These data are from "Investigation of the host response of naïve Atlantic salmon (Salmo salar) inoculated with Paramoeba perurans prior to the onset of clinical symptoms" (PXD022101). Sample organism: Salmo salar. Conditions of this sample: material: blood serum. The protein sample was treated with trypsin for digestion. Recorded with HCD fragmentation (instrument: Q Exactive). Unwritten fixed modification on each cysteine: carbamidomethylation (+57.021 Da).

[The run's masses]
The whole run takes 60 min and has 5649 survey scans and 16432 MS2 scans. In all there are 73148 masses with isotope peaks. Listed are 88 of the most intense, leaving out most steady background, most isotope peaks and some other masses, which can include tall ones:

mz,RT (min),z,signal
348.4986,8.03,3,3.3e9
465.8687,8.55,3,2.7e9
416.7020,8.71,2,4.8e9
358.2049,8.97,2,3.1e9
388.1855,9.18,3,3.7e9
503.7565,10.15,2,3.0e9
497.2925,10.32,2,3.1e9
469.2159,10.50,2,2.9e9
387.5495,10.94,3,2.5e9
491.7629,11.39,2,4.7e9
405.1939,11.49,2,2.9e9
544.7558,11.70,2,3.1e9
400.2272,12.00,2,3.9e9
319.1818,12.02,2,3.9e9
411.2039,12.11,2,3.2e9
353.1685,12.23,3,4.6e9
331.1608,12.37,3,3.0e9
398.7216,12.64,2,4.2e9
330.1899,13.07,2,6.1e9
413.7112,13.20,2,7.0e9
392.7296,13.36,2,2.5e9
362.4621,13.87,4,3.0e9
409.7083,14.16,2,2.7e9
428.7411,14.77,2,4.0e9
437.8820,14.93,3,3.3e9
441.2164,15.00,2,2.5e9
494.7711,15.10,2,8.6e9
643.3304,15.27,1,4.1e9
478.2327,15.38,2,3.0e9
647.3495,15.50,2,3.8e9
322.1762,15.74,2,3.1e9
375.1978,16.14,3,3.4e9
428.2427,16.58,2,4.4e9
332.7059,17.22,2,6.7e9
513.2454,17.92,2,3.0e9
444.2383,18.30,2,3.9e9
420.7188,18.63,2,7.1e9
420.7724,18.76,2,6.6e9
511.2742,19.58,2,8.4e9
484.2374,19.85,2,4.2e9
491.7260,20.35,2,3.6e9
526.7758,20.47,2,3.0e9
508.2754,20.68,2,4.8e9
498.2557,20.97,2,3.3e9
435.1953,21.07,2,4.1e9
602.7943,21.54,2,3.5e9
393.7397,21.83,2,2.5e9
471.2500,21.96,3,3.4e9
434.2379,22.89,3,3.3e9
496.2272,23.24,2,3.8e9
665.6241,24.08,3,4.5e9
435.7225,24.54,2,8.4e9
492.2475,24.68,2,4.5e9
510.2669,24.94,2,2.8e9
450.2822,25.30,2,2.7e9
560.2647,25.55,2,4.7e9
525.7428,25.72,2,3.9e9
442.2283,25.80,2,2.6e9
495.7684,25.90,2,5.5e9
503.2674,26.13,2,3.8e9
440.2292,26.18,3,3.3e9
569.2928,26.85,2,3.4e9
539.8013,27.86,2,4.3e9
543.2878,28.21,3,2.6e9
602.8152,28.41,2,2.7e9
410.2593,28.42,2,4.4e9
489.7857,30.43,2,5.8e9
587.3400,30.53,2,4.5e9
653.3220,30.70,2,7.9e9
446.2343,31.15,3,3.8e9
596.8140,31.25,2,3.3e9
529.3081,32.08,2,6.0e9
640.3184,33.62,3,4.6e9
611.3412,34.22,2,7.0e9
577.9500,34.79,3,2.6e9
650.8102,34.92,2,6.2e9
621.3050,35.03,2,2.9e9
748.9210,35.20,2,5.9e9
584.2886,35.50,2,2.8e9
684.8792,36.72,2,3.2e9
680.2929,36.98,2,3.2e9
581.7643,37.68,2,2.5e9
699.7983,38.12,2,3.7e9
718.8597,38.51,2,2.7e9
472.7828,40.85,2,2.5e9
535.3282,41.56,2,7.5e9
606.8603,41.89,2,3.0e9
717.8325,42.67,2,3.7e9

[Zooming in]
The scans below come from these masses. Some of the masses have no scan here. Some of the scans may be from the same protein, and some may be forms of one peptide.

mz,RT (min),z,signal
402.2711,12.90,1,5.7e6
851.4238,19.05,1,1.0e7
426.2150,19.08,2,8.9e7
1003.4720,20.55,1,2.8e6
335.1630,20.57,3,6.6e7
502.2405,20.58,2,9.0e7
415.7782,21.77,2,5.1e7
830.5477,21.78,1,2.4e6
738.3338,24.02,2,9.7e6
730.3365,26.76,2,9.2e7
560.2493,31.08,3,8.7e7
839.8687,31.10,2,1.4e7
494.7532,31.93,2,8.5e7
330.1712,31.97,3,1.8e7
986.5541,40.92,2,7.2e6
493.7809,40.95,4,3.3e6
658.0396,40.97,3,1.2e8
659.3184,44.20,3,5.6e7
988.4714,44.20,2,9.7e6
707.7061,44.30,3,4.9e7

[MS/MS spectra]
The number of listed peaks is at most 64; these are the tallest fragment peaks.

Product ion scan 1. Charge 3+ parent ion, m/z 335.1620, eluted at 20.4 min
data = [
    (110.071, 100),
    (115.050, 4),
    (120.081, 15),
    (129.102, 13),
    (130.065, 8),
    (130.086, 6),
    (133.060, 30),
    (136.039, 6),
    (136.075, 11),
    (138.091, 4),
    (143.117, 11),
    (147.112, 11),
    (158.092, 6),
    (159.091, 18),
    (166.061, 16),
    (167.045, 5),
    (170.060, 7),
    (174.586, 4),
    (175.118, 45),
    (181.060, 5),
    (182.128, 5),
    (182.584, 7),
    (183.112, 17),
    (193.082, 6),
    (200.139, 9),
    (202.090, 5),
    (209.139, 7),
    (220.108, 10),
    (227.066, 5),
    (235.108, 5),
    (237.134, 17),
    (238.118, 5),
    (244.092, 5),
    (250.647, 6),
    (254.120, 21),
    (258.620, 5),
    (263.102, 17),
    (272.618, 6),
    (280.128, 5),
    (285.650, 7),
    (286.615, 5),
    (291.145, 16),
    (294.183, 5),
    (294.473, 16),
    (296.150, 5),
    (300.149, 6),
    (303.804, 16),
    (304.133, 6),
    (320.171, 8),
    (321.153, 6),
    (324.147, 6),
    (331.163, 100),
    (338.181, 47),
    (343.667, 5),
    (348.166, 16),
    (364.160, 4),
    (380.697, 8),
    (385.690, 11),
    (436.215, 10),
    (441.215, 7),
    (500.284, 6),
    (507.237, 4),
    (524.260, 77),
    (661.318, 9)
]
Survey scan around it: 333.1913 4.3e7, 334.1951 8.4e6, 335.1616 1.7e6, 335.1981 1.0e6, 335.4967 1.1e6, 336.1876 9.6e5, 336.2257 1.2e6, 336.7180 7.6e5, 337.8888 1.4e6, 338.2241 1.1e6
Interpreted peaks: 175.12 = y1, 338.18 = y2, 524.26 = y3, 661.32 = y4, 331.16 = y4++, 380.70 = y5++, 244.09 = b2, 158.09 = y1-NH3, 320.17 = y2-H2O, 321.15 = y2-NH3, 507.24 = y3-NH3, 254.12 = y3-NH3++, 436.22 = y6-NH3++, 227.07 = b2-NH3, 209.14 = int. VH-CO, 237.13 = int. VH, 296.15 = int. HW-CO, 324.15 = int. HW, 110.07 = Imm-H, 136.08 = Imm-Y, 159.09 = Imm-W
Possible peptides: {"DQVHWYR": "firm, 99%"}
Protein: Plasma protease C1 inhibitor (LOC106602690, A0A1S3RGH0)

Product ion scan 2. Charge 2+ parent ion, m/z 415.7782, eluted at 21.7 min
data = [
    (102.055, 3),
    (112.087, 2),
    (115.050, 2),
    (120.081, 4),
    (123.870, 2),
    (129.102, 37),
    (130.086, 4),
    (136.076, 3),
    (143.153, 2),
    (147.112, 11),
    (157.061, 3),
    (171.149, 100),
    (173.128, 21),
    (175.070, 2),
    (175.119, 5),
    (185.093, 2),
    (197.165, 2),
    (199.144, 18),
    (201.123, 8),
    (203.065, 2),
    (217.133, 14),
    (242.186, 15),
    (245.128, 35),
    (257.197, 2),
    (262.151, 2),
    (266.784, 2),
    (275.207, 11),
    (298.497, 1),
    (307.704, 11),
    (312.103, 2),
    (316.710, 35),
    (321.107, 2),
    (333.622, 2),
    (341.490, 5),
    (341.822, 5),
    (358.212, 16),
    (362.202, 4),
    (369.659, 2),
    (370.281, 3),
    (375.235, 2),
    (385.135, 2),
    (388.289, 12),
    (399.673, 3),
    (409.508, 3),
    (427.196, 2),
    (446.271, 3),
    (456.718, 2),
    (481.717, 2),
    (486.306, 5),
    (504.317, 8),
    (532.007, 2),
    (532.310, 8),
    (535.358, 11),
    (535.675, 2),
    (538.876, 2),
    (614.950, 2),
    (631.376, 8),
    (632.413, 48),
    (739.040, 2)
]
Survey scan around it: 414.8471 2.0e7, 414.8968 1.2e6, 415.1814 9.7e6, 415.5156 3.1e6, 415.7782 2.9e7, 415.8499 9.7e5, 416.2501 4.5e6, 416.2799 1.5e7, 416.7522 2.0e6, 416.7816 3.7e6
Interpreted peaks: 147.11 = y1, 275.21 = y2, 388.29 = y3, 535.36 = y4, 632.41 = y5, 316.71 = y5++, 199.14 = b2, 129.10 = y1-H2O, 130.09 = y1-NH3, 257.20 = y2-H2O, 370.28 = y3-H2O, 171.15 = a2, 217.13 = int. PF-CO, 242.19 = int. LK, 245.13 = int. PF, 358.21 = int. PFL, 486.31 = int. PFLK, 120.08 = Imm-F
Possible peptides: {"VVPFLKK": "good, 95%"}
Protein: C3/C5 convertase (LOC106602980, A0A1S3RH23)

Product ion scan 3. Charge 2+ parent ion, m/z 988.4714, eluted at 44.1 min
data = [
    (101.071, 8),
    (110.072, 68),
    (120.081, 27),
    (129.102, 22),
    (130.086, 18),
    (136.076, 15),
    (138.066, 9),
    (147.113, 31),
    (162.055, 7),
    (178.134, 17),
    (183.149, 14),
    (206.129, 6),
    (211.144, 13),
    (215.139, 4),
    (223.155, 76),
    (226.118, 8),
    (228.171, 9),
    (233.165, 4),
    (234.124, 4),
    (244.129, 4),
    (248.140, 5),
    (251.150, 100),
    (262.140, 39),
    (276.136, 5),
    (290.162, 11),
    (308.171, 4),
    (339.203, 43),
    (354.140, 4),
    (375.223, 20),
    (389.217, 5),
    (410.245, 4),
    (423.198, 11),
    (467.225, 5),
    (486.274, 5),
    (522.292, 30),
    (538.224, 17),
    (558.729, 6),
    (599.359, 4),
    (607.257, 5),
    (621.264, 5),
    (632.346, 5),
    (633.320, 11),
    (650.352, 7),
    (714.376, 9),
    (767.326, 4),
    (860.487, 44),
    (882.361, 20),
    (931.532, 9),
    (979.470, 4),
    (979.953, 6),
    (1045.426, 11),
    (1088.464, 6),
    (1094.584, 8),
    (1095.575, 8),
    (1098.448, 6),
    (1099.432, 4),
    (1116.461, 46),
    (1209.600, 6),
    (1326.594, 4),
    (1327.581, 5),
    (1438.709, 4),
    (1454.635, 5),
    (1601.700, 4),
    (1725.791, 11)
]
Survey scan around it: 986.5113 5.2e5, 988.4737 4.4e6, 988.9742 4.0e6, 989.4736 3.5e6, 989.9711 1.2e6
Interpreted peaks: 147.11 = y1, 262.14 = y2, 375.22 = y3, 522.29 = y4, 650.35 = y5, 860.49 = y7, 931.53 = y8, 1094.58 = y9, 1209.60 = y10, 1438.71 = y12, 1725.79 = y15, 251.15 = b2, 308.17 = b3, 423.20 = b4, 538.22 = b5, 767.33 = b7, 882.36 = b8, 1045.43 = b9, 1116.46 = b10, 558.73 = b10++, 607.26 = b11++, 1326.59 = b12, 1454.64 = b13, 1601.70 = b14, 129.10 = y1-H2O, 130.09 = y1-NH3, 244.13 = y2-H2O, 632.35 = y5-H2O, 633.32 = y5-NH3, 290.16 = b3-H2O, 621.26 = b6-H2O, 1098.45 = b10-H2O, 1099.43 = b10-NH3, 223.16 = a2, 1088.46 = a10, 979.47 = prec-H2O++, 979.95 = prec-NH3++, 183.15 = int. PL-CO, 211.14 = int. PL, 248.14 = int. QF-CO, 276.14 = int. QF, 339.20 = int. PLQ, 389.22 = int. LQF, 486.27 = int. PLQF, 599.36 = int. PLQFL, 101.07 = Imm-Q, 110.07 = Imm-H, 120.08 = Imm-F, 136.08 = Imm-Y
Possible peptides: {"HLGDDTQDYAPLQFLDK": "firm, 99%"}
Protein: C3/C5 convertase (LOC106602980, A0A1S3RH23)

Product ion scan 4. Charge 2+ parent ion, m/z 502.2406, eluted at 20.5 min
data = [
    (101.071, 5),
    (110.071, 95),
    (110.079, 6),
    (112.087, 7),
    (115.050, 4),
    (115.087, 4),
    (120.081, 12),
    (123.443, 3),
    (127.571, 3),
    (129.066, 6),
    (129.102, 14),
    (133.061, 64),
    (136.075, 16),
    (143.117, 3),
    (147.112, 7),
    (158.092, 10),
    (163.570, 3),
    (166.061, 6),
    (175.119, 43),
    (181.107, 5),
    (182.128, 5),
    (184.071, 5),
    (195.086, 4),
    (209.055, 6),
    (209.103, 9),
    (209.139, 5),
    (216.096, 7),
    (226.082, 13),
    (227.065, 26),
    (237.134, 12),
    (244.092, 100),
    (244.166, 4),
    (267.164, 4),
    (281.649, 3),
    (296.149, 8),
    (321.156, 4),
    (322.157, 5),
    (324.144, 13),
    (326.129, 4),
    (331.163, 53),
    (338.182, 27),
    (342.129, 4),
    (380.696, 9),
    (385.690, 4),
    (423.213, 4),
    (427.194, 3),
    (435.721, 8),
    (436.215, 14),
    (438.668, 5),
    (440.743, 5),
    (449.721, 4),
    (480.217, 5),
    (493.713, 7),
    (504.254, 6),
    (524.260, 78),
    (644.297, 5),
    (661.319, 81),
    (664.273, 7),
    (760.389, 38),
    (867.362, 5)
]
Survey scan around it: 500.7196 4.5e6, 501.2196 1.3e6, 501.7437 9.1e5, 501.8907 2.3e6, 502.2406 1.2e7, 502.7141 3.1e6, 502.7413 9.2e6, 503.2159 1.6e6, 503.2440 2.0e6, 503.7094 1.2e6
Same neutral mass as scan 1, at another charge and at about the same time. The peaks in common include that scan's b2, y1, y2, y3, y4, y4++ and y5++.
Interpreted peaks: 175.12 = y1, 338.18 = y2, 524.26 = y3, 661.32 = y4, 331.16 = y4++, 760.39 = y5, 380.70 = y5++, 244.09 = b2, 480.22 = b4, 158.09 = y1-NH3, 321.16 = y2-NH3, 644.30 = y4-NH3, 436.22 = y6-NH3++, 226.08 = b2-H2O, 227.07 = b2-NH3, 216.10 = a2, 209.14 = int. VH-CO, 237.13 = int. VH, 296.15 = int. HW-CO, 324.14 = int. HW, 423.21 = int. VHW, 101.07 = Imm-Q, 110.07 = Imm-H, 112.09 = Imm-R-NH3, 136.08 = Imm-Y
Possible peptides: {"DQVHWYR": "firm, 99%"}
Protein: Plasma protease C1 inhibitor (LOC106602690, A0A1S3RGH0)

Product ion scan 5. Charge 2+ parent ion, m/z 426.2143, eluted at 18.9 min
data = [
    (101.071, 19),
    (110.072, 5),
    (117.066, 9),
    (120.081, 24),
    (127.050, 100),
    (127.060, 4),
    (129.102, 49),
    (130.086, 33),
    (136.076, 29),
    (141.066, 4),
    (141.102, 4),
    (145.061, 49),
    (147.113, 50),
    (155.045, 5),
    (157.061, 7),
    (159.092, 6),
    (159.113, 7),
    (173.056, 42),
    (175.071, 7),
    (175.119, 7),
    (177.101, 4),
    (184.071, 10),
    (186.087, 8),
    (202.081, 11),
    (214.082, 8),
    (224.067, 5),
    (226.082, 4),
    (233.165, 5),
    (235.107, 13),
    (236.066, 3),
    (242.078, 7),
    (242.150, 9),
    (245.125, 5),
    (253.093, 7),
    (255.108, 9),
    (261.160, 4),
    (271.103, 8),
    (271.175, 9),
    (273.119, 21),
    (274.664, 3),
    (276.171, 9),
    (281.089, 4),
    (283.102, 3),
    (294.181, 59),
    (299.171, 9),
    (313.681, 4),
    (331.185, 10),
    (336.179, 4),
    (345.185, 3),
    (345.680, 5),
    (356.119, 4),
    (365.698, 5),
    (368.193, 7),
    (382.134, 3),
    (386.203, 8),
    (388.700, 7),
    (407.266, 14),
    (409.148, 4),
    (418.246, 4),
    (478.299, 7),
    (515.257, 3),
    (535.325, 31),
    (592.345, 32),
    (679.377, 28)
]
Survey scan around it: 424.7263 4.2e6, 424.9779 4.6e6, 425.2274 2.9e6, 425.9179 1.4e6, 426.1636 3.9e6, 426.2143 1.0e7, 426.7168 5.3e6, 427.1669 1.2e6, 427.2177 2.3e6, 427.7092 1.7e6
Interpreted peaks: 147.11 = y1, 294.18 = y2, 407.27 = y3, 478.30 = y4, 535.33 = y5, 592.35 = y6, 679.38 = y7, 173.06 = b2, 129.10 = y1-H2O, 130.09 = y1-NH3, 276.17 = y2-H2O, 331.19 = y7-H2O++, 388.70 = y8-H2O++, 155.05 = b2-H2O, 242.08 = b3-H2O, 356.12 = b5-H2O, 145.06 = a2, 184.07 = int. SGG-H2O, 186.09 = int. GGA, 202.08 = int. SGG, 233.17 = int. LF-CO, 242.15 = int. GAL, 261.16 = int. LF, 273.12 = int. SGGA, 299.17 = int. GGAL, 120.08 = Imm-F
Possible peptides: {"GDSGGALFK": "firm, 99%"}
Protein: C3/C5 convertase (LOC106602980, A0A1S3RH23)

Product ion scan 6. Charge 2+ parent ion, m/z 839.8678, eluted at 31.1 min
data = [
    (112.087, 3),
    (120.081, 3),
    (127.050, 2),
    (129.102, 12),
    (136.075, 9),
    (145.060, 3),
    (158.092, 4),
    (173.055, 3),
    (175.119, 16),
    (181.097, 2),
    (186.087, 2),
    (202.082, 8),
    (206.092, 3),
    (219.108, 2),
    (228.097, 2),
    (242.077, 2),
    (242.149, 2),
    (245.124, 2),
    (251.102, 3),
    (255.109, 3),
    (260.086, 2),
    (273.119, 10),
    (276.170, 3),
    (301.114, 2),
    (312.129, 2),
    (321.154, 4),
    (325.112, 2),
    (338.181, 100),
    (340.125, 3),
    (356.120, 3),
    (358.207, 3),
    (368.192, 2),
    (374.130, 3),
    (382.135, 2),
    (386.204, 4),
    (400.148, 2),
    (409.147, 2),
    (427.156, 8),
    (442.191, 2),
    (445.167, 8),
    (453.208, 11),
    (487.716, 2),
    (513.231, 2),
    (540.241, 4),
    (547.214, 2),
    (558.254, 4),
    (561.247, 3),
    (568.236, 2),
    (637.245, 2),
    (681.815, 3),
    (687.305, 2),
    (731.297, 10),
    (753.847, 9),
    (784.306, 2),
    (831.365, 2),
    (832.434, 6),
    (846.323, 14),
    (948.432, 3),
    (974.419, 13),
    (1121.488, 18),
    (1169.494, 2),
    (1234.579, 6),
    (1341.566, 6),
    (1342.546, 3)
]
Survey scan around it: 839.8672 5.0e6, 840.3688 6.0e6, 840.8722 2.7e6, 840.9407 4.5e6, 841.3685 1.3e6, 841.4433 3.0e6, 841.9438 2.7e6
Compared with scan 5, the neutral mass is about 827.31 Da heavier. The peaks in common include scan 5's b2. Moved by the same mass: scan 5's y1 to 974.42 (y7 here), y2 to 1121.49 (y8 here), y3 to 1234.58 (y9 here).
Interpreted peaks: 175.12 = y1, 338.18 = y2, 453.21 = y3, 568.24 = y4, 731.30 = y5, 846.32 = y6, 974.42 = y7, 487.72 = y7++, 1121.49 = y8, 561.25 = y8++, 1234.58 = y9, 681.82 = y11++, 753.85 = y13++, 173.06 = b2, 260.09 = b3, 374.13 = b5, 445.17 = b6, 558.25 = b7, 948.43 = b10, 1341.57 = b13, 158.09 = y1-NH3, 321.15 = y2-NH3, 242.08 = b3-H2O, 356.12 = b5-H2O, 427.16 = b6-H2O, 540.24 = b7-H2O, 687.31 = b8-H2O, 145.06 = a2, 186.09 = int. GGA, 202.08 = int. SGG, 242.15 = int. GAL, 273.12 = int. SGGA, 276.17 = int. FK, 112.09 = Imm-R-NH3, 120.08 = Imm-F, 136.08 = Imm-Y
Possible peptides: {"GDSGGALFKDYDDYR": "firm, 99%"}
Protein: C3/C5 convertase (LOC106602980, A0A1S3RH23)

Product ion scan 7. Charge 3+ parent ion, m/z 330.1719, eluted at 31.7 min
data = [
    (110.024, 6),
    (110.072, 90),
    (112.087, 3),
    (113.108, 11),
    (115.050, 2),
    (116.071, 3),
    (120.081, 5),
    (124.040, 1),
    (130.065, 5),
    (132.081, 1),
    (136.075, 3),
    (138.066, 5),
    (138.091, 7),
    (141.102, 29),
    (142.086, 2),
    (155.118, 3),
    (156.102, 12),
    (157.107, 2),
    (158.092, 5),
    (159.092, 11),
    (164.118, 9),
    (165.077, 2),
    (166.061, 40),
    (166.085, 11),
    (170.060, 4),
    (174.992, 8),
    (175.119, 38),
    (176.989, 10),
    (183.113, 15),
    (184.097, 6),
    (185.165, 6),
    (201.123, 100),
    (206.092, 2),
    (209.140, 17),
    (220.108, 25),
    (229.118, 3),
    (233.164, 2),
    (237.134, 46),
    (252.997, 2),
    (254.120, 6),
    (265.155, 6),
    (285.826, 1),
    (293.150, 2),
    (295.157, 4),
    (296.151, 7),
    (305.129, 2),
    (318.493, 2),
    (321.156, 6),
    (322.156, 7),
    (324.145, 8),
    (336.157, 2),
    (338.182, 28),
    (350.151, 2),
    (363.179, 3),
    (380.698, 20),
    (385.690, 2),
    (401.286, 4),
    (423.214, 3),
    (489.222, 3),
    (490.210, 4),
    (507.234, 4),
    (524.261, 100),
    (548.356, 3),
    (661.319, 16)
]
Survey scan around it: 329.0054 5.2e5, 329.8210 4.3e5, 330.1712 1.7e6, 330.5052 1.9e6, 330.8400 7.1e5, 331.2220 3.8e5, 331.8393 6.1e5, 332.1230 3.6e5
Interpreted peaks: 175.12 = y1, 338.18 = y2, 524.26 = y3, 661.32 = y4, 380.70 = y5++, 229.12 = b2, 157.11 = y1-H2O, 158.09 = y1-NH3, 321.16 = y2-NH3, 507.23 = y3-NH3, 254.12 = y3-NH3++, 201.12 = a2, 209.14 = int. VH-CO, 237.13 = int. VH, 296.15 = int. HW-CO, 322.16 = int. WY-CO, 324.15 = int. HW, 350.15 = int. WY, 423.21 = int. VHW, 110.07 = Imm-H, 112.09 = Imm-R-NH3, 136.08 = Imm-Y, 159.09 = Imm-W
Possible peptides: {"DLVHWYR": "firm, 99%"}
Protein: a variant or close relative of Plasma protease C1 inhibitor (LOC106602690, A0A1S3RGH0)

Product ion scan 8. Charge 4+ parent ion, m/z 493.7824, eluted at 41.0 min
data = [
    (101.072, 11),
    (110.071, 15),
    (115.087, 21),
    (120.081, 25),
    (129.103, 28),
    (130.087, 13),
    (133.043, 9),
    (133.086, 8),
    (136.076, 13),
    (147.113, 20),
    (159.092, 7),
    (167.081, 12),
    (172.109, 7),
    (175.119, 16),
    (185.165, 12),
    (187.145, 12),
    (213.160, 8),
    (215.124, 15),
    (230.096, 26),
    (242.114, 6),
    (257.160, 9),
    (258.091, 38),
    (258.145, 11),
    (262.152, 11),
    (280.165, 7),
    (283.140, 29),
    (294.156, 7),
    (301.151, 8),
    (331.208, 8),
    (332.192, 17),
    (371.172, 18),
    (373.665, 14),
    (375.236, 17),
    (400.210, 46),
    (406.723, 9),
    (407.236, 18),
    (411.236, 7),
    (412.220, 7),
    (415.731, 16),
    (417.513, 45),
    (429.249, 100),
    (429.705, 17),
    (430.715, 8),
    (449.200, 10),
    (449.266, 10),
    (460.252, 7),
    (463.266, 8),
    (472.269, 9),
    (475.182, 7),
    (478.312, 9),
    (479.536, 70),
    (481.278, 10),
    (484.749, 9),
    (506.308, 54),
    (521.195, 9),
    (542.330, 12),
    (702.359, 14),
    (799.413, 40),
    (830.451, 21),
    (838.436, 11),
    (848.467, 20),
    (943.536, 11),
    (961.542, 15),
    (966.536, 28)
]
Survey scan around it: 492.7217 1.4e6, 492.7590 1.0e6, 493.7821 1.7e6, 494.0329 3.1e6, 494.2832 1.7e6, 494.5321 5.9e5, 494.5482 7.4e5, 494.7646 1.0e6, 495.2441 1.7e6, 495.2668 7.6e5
Interpreted peaks: 147.11 = y1, 332.19 = y3, 429.25 = y4, 215.12 = y4++, 542.33 = y5, 702.36 = y6, 799.41 = y7, 400.21 = y7++, 213.16 = b2, 407.24 = b4, 506.31 = b5, 848.47 = b9, 961.54 = b10, 481.28 = b10++, 129.10 = y1-H2O, 130.09 = y1-NH3, 257.16 = y2-H2O, 258.15 = y2-NH3, 411.24 = y4-H2O, 412.22 = y4-NH3, 830.45 = b9-H2O, 415.73 = b9-H2O++, 943.54 = b10-H2O, 472.27 = b10-H2O++, 185.17 = a2, 478.31 = a5, 230.10 = int. PC-CO, 242.11 = int. PGS, 258.09 = int. PC, 283.14 = int. PGQ, 294.16 = int. HGV, 371.17 = int. IPC, 101.07 = Imm-Q, 110.07 = Imm-H, 133.04 = Imm-C(cam)
Possible peptides: {"VLHGVPGSTLVIPCLPGQK": "firm, 99%"}
Protein: Plasma protease C1 inhibitor (LOC106602690, A0A1S3RGH0)

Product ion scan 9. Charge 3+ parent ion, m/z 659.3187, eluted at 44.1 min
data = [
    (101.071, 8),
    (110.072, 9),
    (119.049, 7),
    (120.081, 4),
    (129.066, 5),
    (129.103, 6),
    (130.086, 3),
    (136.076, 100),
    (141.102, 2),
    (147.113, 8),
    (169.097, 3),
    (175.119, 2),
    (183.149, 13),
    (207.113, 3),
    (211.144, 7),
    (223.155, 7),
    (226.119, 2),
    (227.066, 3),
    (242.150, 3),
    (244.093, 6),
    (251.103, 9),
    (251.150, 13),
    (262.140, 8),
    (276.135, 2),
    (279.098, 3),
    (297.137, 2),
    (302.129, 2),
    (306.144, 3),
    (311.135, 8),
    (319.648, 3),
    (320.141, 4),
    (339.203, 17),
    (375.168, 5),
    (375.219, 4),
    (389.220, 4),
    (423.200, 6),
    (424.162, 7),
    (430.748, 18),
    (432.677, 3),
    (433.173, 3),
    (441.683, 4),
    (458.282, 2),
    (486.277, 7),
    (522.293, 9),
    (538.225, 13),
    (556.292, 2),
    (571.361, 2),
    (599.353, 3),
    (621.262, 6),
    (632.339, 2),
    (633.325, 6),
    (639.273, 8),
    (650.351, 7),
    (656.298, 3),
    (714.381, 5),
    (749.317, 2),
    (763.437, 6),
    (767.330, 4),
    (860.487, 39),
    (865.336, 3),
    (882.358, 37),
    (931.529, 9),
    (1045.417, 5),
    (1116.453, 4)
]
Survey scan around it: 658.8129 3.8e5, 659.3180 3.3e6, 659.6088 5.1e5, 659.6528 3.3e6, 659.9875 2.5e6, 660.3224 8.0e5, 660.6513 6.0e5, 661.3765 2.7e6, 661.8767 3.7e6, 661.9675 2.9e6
Same neutral mass as scan 3, in a different charge state and at about the same time. Recurring here: that scan's b9, b10, y1, y2, y4, y5, y7 and y8.
Interpreted peaks: 147.11 = y1, 262.14 = y2, 522.29 = y4, 650.35 = y5, 763.44 = y6, 860.49 = y7, 430.75 = y7++, 931.53 = y8, 251.15 = b2, 423.20 = b4, 538.23 = b5, 639.27 = b6, 320.14 = b6++, 767.33 = b7, 882.36 = b8, 441.68 = b8++, 1045.42 = b9, 1116.45 = b10, 129.10 = y1-H2O, 130.09 = y1-NH3, 632.34 = y5-H2O, 633.33 = y5-NH3, 621.26 = b6-H2O, 311.14 = b6-H2O++, 749.32 = b7-H2O, 375.17 = b7-H2O++, 865.34 = b8-NH3, 432.68 = b8-H2O++, 433.17 = b8-NH3++, 223.16 = a2, 141.10 = int. AP-CO, 169.10 = int. AP, 183.15 = int. PL-CO, 211.14 = int. PL, 242.15 = int. LQ, 244.09 = int. QD, 251.10 = int. DY-CO, 276.14 = int. QF, 279.10 = int. DY, 339.20 = int. PLQ, 389.22 = int. LQF, 599.35 = int. PLQFL, 714.38 = int. PLQFLD, 101.07 = Imm-Q, 110.07 = Imm-H, 120.08 = Imm-F, 136.08 = Imm-Y
Possible peptides: {"HLGDDTQDYAPLQFLDK": "firm, 99%"}
Protein: C3/C5 convertase (LOC106602980, A0A1S3RH23)

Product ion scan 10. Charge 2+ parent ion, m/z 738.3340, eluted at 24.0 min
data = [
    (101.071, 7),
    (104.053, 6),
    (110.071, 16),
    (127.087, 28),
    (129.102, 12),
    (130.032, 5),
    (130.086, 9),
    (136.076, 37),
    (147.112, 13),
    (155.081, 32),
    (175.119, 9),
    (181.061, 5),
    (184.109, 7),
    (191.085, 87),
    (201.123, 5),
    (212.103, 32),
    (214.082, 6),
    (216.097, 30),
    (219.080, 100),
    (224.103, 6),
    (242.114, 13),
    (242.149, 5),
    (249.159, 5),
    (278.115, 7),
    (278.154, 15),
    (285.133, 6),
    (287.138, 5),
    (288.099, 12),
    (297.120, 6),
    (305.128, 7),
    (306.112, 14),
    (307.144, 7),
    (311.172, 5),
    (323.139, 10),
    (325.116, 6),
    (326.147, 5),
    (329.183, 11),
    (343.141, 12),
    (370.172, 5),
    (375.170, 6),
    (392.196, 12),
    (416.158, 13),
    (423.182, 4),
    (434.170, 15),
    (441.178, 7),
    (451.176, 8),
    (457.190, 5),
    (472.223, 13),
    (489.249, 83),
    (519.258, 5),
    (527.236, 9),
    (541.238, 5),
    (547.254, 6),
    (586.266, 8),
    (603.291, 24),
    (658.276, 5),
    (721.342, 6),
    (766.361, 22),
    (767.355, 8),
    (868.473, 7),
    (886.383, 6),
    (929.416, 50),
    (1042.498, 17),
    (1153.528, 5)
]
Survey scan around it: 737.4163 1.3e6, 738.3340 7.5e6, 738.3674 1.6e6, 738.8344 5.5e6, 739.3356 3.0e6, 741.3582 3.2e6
Interpreted peaks: 147.11 = y1, 278.15 = y2, 392.20 = y3, 489.25 = y4, 603.29 = y5, 766.36 = y6, 929.42 = y7, 1042.50 = y8, 219.08 = b2, 306.11 = b3, 434.17 = b4, 547.25 = b5, 129.10 = y1-H2O, 130.09 = y1-NH3, 375.17 = y3-NH3, 472.22 = y4-NH3, 586.27 = y5-NH3, 1153.53 = y9-NH3, 155.08 = b2-CH4SO, 242.11 = b3-CH4SO, 288.10 = b3-H2O, 370.17 = b4-CH4SO, 416.16 = b4-H2O, 191.09 = a2, 278.12 = a3, 519.26 = a5, 184.11 = int. NP-CO, 212.10 = int. NP, 216.10 = int. SQ, 242.15 = int. QI, 311.17 = int. SQI-H2O, 326.15 = int. NPN, 329.18 = int. SQI, 343.14 = int. PNM, 441.18 = int. YYN, 101.07 = Imm-Q, 104.05 = Imm-M, 136.08 = Imm-Y
Possible peptides: {"M[Oxidation]ASQIYYNPNMK": "firm, 99%"}
Protein: Plasma protease C1 inhibitor (LOC106602690, A0A1S3RGH0)

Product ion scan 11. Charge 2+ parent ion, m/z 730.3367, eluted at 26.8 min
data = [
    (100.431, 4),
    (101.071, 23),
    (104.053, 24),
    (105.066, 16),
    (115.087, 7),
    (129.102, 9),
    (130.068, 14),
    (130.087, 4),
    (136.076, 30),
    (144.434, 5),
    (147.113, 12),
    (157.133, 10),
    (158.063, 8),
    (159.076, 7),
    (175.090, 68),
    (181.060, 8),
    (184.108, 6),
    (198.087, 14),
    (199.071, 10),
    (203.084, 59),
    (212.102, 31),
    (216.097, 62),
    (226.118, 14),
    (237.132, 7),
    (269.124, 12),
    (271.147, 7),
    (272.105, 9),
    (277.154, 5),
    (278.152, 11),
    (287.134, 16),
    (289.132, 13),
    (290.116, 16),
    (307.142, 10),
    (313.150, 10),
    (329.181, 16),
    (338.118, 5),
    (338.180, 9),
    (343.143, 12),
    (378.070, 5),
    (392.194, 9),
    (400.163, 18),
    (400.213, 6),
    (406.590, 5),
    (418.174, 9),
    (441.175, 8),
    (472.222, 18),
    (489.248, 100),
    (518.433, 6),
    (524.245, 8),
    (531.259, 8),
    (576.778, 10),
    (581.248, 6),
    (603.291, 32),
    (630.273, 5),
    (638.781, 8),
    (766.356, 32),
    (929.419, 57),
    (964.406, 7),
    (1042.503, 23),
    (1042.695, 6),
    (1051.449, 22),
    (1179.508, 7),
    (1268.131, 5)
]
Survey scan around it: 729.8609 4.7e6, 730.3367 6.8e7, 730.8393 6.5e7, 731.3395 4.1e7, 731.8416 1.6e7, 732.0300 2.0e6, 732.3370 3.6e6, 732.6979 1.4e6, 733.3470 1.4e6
Compared with scan 10, this peptide measures about 15.99 Da lighter. Recurring here: scan 10's y1, y2, y3, y4, y5, y6, y7 and y8. Moved by the same mass: scan 10's b2 to 203.08, b3 to 290.12, b4 to 418.17, b5 to 531.26.
Interpreted peaks: 147.11 = y1, 278.15 = y2, 392.19 = y3, 489.25 = y4, 603.29 = y5, 766.36 = y6, 929.42 = y7, 1042.50 = y8, 203.08 = b2, 290.12 = b3, 418.17 = b4, 531.26 = b5, 129.10 = y1-H2O, 130.09 = y1-NH3, 472.22 = y4-NH3, 272.11 = b3-H2O, 400.16 = b4-H2O, 1051.45 = b9-NH3, 175.09 = a2, 159.08 = int. AS, 184.11 = int. NP-CO, 198.09 = int. SQ-H2O, 212.10 = int. NP, 216.10 = int. SQ, 269.12 = int. ASQ-H2O, 277.15 = int. IY, 287.13 = int. ASQ, 329.18 = int. SQI, 343.14 = int. PNM, 441.18 = int. YYN, 101.07 = Imm-Q, 104.05 = Imm-M, 136.08 = Imm-Y
Possible peptides: {"MASQIYYNPNMK": "firm, 99%"}
Protein: Plasma protease C1 inhibitor (LOC106602690, A0A1S3RGH0)

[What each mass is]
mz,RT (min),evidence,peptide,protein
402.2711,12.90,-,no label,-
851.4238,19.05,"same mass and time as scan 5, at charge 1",GDSGGALFK,C3/C5 convertase (A0A1S3RH23)
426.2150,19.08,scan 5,GDSGGALFK,C3/C5 convertase (A0A1S3RH23)
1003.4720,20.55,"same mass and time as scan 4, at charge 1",DQVHWYR,Plasma protease C1 inhibitor (A0A1S3RGH0)
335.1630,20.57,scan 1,DQVHWYR,Plasma protease C1 inhibitor (A0A1S3RGH0)
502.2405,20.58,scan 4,DQVHWYR,Plasma protease C1 inhibitor (A0A1S3RGH0)
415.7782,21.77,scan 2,VVPFLKK,C3/C5 convertase (A0A1S3RH23)
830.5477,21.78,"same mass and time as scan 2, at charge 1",VVPFLKK,C3/C5 convertase (A0A1S3RH23)
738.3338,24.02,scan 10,M[Oxidation]ASQIYYNPNMK,Plasma protease C1 inhibitor (A0A1S3RGH0)
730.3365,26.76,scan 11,MASQIYYNPNMK,Plasma protease C1 inhibitor (A0A1S3RGH0)
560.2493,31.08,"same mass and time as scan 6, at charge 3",GDSGGALFKDYDDYR,C3/C5 convertase (A0A1S3RH23)
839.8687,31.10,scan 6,GDSGGALFKDYDDYR,C3/C5 convertase (A0A1S3RH23)
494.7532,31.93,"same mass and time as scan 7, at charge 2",DLVHWYR,a variant or close relative of Plasma protease C1 inhibitor (A0A1S3RGH0)
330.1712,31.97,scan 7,DLVHWYR,a variant or close relative of Plasma protease C1 inhibitor (A0A1S3RGH0)
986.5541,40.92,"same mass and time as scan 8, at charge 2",VLHGVPGSTLVIPCLPGQK,Plasma protease C1 inhibitor (A0A1S3RGH0)
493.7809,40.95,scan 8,VLHGVPGSTLVIPCLPGQK,Plasma protease C1 inhibitor (A0A1S3RGH0)
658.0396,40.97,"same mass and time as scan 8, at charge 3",VLHGVPGSTLVIPCLPGQK,Plasma protease C1 inhibitor (A0A1S3RGH0)
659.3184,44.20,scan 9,HLGDDTQDYAPLQFLDK,C3/C5 convertase (A0A1S3RH23)
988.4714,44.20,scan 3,HLGDDTQDYAPLQFLDK,C3/C5 convertase (A0A1S3RH23)
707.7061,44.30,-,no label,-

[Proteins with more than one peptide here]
- Scans 1, 4, 7, 8, 10 and 11: 4 peptides of Plasma protease C1 inhibitor (LOC106602690, A0A1S3RGH0) or of its close relatives.
- Scans 2, 3, 5, 6 and 9: 4 peptides of C3/C5 convertase (LOC106602980, A0A1S3RH23). These scans cover residues 695-709 and 749-772 of its 772 residues.